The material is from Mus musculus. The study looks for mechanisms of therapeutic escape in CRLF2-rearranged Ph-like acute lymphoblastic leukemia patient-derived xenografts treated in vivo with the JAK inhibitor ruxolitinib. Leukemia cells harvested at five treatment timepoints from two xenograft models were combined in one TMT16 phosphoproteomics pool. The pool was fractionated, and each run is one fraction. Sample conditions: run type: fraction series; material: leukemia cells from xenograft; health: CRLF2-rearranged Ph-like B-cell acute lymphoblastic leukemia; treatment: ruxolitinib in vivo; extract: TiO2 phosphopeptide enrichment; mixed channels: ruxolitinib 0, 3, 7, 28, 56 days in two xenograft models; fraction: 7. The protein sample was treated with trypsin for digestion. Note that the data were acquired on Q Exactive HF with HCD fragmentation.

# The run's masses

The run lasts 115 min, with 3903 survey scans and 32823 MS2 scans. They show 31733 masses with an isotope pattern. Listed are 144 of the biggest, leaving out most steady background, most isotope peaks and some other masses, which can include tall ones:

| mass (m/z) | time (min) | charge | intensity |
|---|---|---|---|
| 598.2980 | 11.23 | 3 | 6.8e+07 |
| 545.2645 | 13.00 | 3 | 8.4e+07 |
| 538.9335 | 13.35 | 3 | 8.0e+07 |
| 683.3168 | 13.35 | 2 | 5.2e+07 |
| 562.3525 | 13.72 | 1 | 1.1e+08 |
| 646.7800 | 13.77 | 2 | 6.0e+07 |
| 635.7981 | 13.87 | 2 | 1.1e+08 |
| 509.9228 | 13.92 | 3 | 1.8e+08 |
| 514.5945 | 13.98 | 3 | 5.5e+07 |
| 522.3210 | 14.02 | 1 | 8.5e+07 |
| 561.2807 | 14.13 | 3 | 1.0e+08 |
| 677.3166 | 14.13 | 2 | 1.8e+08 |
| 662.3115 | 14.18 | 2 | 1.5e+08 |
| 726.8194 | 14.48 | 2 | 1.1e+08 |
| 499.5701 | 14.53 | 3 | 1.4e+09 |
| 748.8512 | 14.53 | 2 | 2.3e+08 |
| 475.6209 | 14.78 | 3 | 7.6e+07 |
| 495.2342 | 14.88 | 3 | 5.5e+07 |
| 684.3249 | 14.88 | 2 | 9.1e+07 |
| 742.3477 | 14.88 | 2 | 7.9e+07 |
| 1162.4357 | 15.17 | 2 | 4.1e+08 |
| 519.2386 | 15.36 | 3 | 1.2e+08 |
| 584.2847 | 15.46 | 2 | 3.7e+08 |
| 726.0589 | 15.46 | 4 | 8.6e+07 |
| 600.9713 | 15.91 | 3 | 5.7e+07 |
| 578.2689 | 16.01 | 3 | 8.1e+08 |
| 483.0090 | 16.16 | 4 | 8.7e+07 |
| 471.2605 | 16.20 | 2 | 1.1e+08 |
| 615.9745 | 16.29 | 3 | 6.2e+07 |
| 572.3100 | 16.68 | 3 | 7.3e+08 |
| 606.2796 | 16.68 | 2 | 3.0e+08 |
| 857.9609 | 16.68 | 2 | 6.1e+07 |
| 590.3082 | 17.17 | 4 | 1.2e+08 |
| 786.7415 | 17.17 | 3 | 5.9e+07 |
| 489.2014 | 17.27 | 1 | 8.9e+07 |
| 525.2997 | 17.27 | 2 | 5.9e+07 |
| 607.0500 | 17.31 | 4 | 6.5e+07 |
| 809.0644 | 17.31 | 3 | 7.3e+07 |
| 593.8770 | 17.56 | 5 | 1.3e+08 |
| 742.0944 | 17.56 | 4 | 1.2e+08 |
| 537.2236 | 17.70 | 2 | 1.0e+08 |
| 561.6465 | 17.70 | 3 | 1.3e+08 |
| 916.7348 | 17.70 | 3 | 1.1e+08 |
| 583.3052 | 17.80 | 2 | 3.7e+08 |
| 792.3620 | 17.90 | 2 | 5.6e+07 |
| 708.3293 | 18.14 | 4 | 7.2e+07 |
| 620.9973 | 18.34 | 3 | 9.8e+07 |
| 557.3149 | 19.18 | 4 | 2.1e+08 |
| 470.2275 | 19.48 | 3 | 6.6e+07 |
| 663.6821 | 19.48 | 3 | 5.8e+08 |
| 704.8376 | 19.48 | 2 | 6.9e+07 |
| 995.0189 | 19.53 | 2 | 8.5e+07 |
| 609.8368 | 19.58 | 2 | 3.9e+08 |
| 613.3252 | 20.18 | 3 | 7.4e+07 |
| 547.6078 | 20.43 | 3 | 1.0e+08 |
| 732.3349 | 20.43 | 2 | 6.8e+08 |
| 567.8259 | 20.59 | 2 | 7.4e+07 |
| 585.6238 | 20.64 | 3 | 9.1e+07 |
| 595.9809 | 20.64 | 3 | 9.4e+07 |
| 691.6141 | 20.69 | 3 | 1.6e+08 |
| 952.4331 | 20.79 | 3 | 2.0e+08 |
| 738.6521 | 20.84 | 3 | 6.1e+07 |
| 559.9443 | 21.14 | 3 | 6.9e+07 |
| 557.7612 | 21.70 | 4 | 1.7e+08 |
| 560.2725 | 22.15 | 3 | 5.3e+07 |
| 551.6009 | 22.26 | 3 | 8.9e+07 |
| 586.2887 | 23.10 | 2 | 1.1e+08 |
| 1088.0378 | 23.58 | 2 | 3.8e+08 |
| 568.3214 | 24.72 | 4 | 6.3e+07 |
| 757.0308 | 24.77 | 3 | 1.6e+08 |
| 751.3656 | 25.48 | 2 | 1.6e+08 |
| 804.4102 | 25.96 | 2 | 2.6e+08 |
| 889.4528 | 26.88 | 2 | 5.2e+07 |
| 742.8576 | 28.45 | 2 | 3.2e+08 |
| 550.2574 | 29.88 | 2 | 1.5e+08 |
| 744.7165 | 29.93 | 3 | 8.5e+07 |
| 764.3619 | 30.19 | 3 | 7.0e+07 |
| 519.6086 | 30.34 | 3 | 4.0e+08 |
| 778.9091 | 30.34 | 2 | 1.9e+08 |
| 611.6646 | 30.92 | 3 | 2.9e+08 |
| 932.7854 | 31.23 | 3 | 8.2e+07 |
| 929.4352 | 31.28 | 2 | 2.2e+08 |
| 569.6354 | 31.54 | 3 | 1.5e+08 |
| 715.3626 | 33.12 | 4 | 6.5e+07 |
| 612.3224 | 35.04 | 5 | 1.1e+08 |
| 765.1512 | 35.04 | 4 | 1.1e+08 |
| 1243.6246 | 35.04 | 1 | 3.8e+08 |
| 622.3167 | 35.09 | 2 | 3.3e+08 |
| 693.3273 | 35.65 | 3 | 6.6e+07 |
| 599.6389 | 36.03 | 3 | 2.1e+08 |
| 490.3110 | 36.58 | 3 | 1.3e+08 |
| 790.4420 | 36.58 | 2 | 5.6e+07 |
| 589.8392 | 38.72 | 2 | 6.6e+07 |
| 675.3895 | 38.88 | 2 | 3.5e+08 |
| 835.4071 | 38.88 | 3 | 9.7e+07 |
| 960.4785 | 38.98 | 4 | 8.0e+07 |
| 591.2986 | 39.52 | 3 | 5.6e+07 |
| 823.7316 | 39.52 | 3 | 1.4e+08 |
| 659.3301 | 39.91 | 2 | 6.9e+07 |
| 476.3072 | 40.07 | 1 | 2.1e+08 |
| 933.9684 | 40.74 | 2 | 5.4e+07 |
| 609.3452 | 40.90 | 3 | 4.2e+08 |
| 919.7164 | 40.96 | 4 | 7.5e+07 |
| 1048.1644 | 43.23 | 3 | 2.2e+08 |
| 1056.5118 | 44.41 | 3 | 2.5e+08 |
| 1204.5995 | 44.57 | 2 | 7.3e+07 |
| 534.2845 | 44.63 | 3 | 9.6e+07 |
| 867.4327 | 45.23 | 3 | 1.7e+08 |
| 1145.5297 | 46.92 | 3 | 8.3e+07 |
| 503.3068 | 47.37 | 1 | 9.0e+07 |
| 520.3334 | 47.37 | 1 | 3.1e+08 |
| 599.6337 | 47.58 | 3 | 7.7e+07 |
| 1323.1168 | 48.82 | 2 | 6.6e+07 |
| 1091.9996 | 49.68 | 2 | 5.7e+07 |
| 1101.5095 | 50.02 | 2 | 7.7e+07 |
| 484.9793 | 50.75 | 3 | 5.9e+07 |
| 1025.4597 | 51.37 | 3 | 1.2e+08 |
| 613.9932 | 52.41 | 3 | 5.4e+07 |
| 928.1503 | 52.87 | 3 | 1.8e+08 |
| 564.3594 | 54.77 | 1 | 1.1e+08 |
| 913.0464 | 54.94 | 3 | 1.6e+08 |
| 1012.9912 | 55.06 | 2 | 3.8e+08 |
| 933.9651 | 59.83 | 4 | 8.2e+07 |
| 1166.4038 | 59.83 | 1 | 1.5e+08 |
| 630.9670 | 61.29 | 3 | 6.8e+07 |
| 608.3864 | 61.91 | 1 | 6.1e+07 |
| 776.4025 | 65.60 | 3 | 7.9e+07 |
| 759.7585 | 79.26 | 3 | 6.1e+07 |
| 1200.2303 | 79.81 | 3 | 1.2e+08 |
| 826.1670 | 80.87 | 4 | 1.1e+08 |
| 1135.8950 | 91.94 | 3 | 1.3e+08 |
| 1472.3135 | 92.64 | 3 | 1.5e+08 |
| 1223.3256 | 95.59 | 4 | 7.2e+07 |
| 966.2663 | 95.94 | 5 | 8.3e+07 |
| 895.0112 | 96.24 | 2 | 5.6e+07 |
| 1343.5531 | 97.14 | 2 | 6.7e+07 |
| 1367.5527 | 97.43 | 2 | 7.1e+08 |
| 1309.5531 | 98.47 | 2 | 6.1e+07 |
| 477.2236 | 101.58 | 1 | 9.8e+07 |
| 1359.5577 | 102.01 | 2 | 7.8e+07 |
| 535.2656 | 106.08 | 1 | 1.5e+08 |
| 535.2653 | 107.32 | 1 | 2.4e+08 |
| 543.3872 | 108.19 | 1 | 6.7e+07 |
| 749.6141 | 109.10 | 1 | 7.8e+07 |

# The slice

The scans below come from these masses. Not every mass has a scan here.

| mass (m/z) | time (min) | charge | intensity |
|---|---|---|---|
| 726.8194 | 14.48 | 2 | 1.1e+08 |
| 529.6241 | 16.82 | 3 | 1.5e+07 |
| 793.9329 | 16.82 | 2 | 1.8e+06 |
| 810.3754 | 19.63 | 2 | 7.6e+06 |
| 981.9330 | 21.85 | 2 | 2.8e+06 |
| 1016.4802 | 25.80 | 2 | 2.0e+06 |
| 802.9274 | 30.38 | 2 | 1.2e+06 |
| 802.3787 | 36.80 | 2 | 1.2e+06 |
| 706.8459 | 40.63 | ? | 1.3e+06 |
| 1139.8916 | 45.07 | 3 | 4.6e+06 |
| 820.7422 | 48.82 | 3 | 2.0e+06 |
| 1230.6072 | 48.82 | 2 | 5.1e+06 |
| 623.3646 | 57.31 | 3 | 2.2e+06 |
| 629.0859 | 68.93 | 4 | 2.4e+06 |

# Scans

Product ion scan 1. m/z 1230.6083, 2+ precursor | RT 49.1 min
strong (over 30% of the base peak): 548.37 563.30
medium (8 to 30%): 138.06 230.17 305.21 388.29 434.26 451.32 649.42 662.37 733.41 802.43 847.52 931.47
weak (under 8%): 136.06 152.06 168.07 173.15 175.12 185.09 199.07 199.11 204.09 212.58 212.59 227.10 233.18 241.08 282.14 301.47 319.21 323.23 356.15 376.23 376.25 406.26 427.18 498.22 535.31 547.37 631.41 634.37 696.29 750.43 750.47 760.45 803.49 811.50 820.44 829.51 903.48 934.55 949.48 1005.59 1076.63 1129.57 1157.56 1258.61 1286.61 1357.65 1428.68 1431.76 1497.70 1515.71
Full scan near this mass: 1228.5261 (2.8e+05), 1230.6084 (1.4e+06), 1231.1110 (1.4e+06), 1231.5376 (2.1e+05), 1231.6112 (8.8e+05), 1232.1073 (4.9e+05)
Potential peptides: {"(+304.21)-EEVAS(+79.97)EPEEAASPTTPK(+304.21)": "99%"}
Interpreted peaks: 185.09: int(SP), 199.11: int(PT), 227.10: int(EP), 305.21: whole tag, 356.15: int(EPE), 406.26: a1, 427.18: int(PEEA), 434.26: b1, 451.32: y1, 498.22: int(PEEAA), 535.31: a2, 548.37: y2, 563.30: b2, 631.41: y3-18, 634.37: a3, 649.42: y3, 662.37: b3, 733.41: b4, 750.47: y4, 802.43: b5-98, 829.51: y5-18, 847.52: y5, 931.47: b6-98, 934.55: y6, 1005.59: y7, 1076.63: y8, 1157.56: b8-98, 1286.61: b9-98, 1357.65: b10-98, 1428.68: b11-98, 1431.76: y11, 1515.71: b12-98

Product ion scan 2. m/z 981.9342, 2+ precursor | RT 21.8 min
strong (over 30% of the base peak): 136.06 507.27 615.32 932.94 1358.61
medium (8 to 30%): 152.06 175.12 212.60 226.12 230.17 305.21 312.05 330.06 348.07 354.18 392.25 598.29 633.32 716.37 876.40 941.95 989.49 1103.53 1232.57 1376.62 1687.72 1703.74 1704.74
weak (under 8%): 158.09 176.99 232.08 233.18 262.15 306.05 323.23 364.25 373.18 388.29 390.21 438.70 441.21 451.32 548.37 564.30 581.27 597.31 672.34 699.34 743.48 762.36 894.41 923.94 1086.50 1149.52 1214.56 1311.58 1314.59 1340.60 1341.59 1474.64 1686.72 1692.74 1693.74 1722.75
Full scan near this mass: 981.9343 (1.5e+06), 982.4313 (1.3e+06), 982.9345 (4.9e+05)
Potential peptides: {"(+304.21)-SDGS(+79.97)ENLC(+57.02)TPQQSR": "99%"}
Interpreted peaks: 158.09: y1-17, 175.12: y1, 226.12: int(PQ), 262.15: y2, 305.21: whole tag, 354.18: int(PQQ), 364.25: a1, 373.18: y3-17, 390.21: y3, 392.25: b1, 438.70: y7^2, 441.21: int(PQQS), 507.27: b2, 564.30: b3, 597.31: y5-18, 598.29: y5-17, 615.32: y5, 633.32: b4-98, 699.34: y6-17, 716.37: y6, 762.36: b5-98, 876.40: y7, 932.94: precursor-98^2, 989.49: y8, 1086.50: y9-17, 1103.53: y9, 1149.52: b8-98, 1214.56: y10-18, 1232.57: y10, 1358.61: y12-98

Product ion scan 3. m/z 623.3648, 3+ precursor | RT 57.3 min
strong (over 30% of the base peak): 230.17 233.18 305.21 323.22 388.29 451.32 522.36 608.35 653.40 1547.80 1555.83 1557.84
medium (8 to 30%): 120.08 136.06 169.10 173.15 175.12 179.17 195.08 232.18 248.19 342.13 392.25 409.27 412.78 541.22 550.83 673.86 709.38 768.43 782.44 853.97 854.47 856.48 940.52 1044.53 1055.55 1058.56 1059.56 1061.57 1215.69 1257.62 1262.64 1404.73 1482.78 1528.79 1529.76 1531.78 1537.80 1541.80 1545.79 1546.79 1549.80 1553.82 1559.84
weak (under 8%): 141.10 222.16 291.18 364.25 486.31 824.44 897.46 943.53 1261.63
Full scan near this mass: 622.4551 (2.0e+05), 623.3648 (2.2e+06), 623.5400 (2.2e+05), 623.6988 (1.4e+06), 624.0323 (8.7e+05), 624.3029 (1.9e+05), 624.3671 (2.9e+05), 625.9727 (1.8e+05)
Potential peptides: {"(+304.21)-SK(+304.21)FDEMAK(+304.21)": "99%"}
Interpreted peaks: 120.08: Imm-F, 305.21: whole tag, 364.25: a1, 392.25: b1, 412.78: b2^2, 451.32: y1, 486.31: b3^2, 522.36: y2, 608.35: b5^2, 653.40: y3, 673.86: b6^2, 709.38: b7^2, 782.44: y4, 824.44: int(K(+304.21)FDE), 897.46: y5, 1044.53: y6, 1215.69: b5

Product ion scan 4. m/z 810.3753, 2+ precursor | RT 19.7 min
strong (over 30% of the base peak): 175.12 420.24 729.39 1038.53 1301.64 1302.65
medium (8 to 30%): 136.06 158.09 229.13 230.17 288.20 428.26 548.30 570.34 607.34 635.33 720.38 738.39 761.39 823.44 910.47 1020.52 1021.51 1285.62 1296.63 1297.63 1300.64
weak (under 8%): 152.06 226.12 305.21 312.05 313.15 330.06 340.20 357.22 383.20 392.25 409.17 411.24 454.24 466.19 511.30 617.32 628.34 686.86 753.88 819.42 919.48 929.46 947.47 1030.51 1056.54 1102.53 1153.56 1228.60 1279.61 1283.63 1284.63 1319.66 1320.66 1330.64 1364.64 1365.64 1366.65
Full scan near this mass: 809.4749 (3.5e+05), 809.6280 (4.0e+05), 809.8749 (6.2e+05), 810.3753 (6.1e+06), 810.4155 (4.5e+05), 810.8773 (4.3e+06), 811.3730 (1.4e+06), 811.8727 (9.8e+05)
Potential peptides: {"(+304.21)-DQSPSQM(+15.99)AS(+79.97)LR": "99%"}
Interpreted peaks: 158.09: y1-17, 175.12: y1, 288.20: y2, 305.21: whole tag, 313.15: int(QSP), 357.22: y3-98, 392.25: a1, 420.24: b1, 428.26: y4-98, 548.30: b2, 607.34: a3, 617.32: b3-18, 635.33: b3, 761.39: precursor-98^2, 819.42: b5, 919.48: a6, 929.46: b6-18, 947.47: b6, 1030.51: b7-64, 1102.53: y10-98

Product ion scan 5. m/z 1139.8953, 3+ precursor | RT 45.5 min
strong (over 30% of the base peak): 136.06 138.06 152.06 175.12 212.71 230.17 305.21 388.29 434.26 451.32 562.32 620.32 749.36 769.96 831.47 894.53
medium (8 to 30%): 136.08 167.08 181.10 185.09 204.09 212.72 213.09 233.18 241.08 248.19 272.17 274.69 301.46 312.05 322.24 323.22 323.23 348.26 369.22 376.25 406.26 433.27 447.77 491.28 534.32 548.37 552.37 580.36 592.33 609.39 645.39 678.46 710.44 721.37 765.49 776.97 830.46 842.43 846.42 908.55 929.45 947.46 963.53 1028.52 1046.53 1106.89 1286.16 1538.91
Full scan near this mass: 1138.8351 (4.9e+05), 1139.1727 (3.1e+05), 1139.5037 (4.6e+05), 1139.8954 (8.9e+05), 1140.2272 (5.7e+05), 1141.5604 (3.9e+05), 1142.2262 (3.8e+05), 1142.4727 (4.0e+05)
Potential peptides: {"(+304.21)-EGEEPTVYS(+79.97)DDEEPK(+304.21)DETARK(+304.21) as its M+1 isotope": "80%", "(+304.21)-EGEEPTVY(+79.97)SDDEEPK(+304.21)DETARK(+304.21) as its M+1 isotope": "20%"}
The peaks do not settle the modification site.
Interpreted peaks (top candidate): 136.08: Imm-Y, 305.21: whole tag, 406.26: a1, 434.26: b1, 451.32: y1, 491.28: b2, 592.33: a3, 620.32: b3, 645.39: int(PK(+304.21)D), 678.46: y3, 721.37: a4, 749.36: b4, 776.97: y8^2, 846.42: b5, 908.55: y5, 929.45: b6-18, 947.46: b6, 963.53: y11^2, 1028.52: b7-18, 1046.53: b7, 1106.89: precursor-98^3

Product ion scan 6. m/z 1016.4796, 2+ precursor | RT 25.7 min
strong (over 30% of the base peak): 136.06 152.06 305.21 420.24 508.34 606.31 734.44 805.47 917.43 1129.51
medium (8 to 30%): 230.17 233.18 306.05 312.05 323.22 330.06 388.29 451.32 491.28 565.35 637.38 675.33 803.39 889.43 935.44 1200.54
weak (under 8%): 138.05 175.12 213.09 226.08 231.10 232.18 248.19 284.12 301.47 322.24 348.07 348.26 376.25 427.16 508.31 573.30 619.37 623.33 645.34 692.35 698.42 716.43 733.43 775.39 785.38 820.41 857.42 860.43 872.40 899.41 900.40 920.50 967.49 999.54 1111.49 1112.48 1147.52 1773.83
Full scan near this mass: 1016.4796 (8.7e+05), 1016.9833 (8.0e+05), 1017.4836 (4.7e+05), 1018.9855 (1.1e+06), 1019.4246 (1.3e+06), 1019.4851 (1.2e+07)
Potential peptides: {"(+304.21)-DADS(+79.97)QNPDAPEGK(+304.21)": "99%"}
Interpreted peaks: 213.09: int(PD), 284.12: int(PDA), 305.21: whole tag, 420.24: b1, 451.32: y1, 491.28: b2, 508.34: y2, 606.31: b3, 619.37: y3-18, 637.38: y3, 675.33: b4-98, 716.43: y4-18, 734.44: y4, 803.39: b5-98, 805.47: y5, 917.43: b6-98, 920.50: y6, 967.49: precursor-98^2, 999.54: y7-18, 1129.51: b8-98, 1200.54: b9-98

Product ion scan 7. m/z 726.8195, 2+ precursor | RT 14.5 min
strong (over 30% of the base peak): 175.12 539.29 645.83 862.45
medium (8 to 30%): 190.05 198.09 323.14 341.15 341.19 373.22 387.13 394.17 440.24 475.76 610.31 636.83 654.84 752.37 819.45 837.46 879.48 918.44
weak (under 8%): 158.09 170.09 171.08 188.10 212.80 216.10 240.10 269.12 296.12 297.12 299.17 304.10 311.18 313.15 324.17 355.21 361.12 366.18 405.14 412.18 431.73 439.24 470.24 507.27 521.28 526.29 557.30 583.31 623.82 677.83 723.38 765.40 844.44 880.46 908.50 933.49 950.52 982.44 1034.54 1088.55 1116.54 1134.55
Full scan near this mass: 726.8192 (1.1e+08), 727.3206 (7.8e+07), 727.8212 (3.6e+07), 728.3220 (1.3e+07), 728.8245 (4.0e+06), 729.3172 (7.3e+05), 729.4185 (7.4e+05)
Potential peptides: {"(+42.01)-M(+15.99)NTAPSRPS(+79.97)PTR": "65%", "(+42.01)-M(+15.99)NTAPS(+79.97)RPSPTR": "30%"}
The peaks do not settle the modification site.
Interpreted peaks (top candidate): 158.09: y1-17, 175.12: y1, 190.05: b1, 240.10: b2-64, 304.10: b2, 341.15: b3-64, 341.19: int(PSR), 355.21: y3-18, 373.22: y3, 387.13: b3-18, 405.14: b3, 412.18: b4-64, 440.24: y8-98^2, 475.76: y9-98^2, 526.29: y10-98^2, 539.29: y5-98, 583.31: y11-98^2, 677.83: precursor-98^2, 752.37: b7-64, 879.48: y8-98, 950.52: y9-98, 982.44: b9-98

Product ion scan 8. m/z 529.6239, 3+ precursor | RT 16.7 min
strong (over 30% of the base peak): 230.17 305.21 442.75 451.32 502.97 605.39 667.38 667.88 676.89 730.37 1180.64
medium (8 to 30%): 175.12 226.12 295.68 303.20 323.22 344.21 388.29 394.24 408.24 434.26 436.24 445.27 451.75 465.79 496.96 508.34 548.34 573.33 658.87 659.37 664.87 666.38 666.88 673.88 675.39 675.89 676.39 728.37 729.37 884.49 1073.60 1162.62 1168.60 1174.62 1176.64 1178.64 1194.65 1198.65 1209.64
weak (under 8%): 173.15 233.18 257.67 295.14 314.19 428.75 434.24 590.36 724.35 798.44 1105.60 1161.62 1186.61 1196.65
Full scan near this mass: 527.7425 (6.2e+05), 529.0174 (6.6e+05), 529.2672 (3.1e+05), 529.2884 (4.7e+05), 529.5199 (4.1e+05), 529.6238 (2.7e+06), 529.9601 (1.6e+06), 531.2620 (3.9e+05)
Potential peptides: {"(+304.21)-ERPQS(+79.97)PGK(+304.21)": "99%"}
Interpreted peaks: 295.68: b2^2, 303.20: y3^2, 305.21: whole tag, 344.21: b3^2, 408.24: b4^2, 434.26: b1, 442.75: b5-98^2, 451.32: y1, 496.96: precursor-98^3, 508.34: y2, 573.33: b2-17, 590.36: b2, 605.39: y3, 798.44: b4-17, 884.49: b5-98

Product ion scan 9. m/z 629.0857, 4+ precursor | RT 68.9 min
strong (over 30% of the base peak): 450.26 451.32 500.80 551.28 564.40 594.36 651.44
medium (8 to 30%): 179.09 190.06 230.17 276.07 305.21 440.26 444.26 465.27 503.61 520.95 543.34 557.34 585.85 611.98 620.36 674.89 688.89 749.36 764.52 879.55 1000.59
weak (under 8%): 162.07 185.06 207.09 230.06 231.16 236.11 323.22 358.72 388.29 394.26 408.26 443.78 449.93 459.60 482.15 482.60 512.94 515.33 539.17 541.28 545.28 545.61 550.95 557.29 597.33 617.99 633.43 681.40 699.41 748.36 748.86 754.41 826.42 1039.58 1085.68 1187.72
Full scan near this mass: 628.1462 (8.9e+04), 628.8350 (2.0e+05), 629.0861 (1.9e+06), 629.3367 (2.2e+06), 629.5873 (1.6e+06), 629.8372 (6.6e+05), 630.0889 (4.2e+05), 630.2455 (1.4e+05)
Potential peptides: {"(+304.21)-RAPSVANIGS(+79.97)HC(+57.02)DLSLK(+304.21)": "99%"}
Interpreted peaks: 231.16: b1^2, 276.07: int(C(+57.02)D), 305.21: whole tag, 358.72: b4^2, 408.26: b5^2, 443.78: b6^2, 451.32: y1, 500.80: b7^2, 515.33: b2-17, 557.34: b8^2, 564.40: y2, 585.85: b9^2, 620.36: b10-98^2, 633.43: y3-18, 651.44: y3, 688.89: b11-98^2, 699.41: b4-17, 748.86: y10-17^2, 749.36: y10-17^2 iso1, 764.52: y4, 826.42: b13-98^2, 879.55: y5, 1000.59: b7, 1039.58: y6

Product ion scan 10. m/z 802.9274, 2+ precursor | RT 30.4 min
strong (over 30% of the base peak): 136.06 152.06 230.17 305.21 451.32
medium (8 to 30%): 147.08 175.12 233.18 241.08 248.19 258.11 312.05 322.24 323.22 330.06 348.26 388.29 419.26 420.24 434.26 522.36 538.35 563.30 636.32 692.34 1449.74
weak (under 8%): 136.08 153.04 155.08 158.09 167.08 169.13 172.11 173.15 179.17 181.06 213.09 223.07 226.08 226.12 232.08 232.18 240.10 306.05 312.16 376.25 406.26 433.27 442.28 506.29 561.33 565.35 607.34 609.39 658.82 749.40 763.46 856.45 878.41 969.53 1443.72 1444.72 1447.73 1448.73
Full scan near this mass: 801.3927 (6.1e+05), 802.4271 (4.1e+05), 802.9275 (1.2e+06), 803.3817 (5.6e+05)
Potential peptides: {"(+304.21)-DTN(+0.98)IC(+57.02)SSAK(+304.21)": "85%"}
Interpreted peaks: 305.21: whole tag, 420.24: b1, 451.32: y1, 522.36: y2, 609.39: y3, 636.32: b3, 749.40: b4, 856.45: y5, 969.53: y6

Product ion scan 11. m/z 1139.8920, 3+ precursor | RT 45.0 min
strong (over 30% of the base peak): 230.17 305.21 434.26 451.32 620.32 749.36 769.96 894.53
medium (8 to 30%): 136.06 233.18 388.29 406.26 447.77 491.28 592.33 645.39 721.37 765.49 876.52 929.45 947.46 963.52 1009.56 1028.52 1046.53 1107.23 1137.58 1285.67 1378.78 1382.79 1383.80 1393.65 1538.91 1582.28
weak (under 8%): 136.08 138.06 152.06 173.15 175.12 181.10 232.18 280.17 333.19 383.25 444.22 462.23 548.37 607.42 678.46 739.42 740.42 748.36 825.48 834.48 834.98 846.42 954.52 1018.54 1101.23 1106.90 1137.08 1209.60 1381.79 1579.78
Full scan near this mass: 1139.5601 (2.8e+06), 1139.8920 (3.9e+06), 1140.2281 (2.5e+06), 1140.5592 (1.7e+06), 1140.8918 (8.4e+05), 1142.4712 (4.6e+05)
Potential peptides: {"(+304.21)-EGEEPTVYS(+79.97)DDEEPK(+304.21)DETARK(+304.21) as its M+1 isotope": "65%", "(+304.21)-EGEEPTVYSDDEEPK(+304.21)DET(+79.97)ARK(+304.21) as its M+1 isotope": "35%"}
The peaks do not settle the modification site.
Interpreted peaks (top candidate): 136.08: Imm-Y, 305.21: whole tag, 406.26: a1, 434.26: b1, 451.32: y1, 491.28: b2, 592.33: a3, 607.42: y2, 620.32: b3, 645.39: int(PK(+304.21)D), 678.46: y3, 721.37: a4, 749.36: b4, 846.42: b5, 929.45: b6-18, 947.46: b6, 954.52: y11-18^2, 963.52: y11^2, 1018.54: a7, 1028.52: b7-18, 1046.53: b7, 1106.90: precursor-98^3, 1107.23: precursor-98^3 iso1, 1137.08: y14-98^2, 1137.58: y14-98^2 iso1, 1209.60: b8, 1285.67: y17-98^2, 1393.65: b10-98

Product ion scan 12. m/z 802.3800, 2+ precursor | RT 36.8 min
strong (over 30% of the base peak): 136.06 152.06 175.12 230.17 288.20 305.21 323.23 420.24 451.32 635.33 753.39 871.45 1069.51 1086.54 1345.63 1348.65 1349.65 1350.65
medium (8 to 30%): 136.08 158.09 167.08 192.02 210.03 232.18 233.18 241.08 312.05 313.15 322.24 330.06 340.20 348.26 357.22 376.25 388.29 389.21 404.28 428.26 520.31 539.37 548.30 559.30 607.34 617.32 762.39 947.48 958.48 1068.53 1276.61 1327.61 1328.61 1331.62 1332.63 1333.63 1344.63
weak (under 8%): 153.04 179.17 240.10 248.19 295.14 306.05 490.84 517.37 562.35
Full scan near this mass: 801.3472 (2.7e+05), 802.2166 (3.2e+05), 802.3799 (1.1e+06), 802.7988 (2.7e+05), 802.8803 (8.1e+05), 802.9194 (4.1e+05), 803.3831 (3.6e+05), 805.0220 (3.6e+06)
Compared with scan 4, this peptide measures about 15.99 Da lighter. Recurring here: scan 4's b1, b2, b3, b6, y1 and y2.
Potential peptides: {"(+304.21)-DQSPSQMAS(+79.97)LR": "99%"}
Interpreted peaks: 158.09: y1-17, 175.12: y1, 288.20: y2, 295.14: int(QSP-18), 305.21: whole tag, 313.15: int(QSP), 357.22: y3-98, 420.24: b1, 428.26: y4-98, 520.31: a2, 548.30: b2, 559.30: y5-98, 607.34: a3, 617.32: b3-18, 635.33: b3, 753.39: precursor-98^2, 871.45: y8-98, 947.48: b6, 958.48: y9-98, 1086.54: y10-98

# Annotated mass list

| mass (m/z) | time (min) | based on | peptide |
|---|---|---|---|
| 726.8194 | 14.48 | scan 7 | (+42.01)-M(+15.99)NTAPSRPS(+79.97)PTR (site uncertain) |
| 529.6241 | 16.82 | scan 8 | (+304.21)-ERPQS(+79.97)PGK(+304.21) |
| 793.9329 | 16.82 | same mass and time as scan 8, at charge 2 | (+304.21)-ERPQS(+79.97)PGK(+304.21) |
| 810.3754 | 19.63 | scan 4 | (+304.21)-DQSPSQM(+15.99)AS(+79.97)LR |
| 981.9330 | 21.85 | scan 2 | (+304.21)-SDGS(+79.97)ENLC(+57.02)TPQQSR |
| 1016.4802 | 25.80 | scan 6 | (+304.21)-DADS(+79.97)QNPDAPEGK(+304.21) |
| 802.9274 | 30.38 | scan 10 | (+304.21)-DTN(+0.98)IC(+57.02)SSAK(+304.21) |
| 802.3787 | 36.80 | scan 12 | (+304.21)-DQSPSQMAS(+79.97)LR |
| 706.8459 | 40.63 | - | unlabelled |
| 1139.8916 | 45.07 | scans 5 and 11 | (+304.21)-EGEEPTVYS(+79.97)DDEEPK(+304.21)DETARK(+304.21) as its M+1 isotope (site uncertain) |
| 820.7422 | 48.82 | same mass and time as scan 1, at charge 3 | (+304.21)-EEVAS(+79.97)EPEEAASPTTPK(+304.21) |
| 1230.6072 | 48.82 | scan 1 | (+304.21)-EEVAS(+79.97)EPEEAASPTTPK(+304.21) |
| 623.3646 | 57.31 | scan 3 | (+304.21)-SK(+304.21)FDEMAK(+304.21) |
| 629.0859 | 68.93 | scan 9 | (+304.21)-RAPSVANIGS(+79.97)HC(+57.02)DLSLK(+304.21) |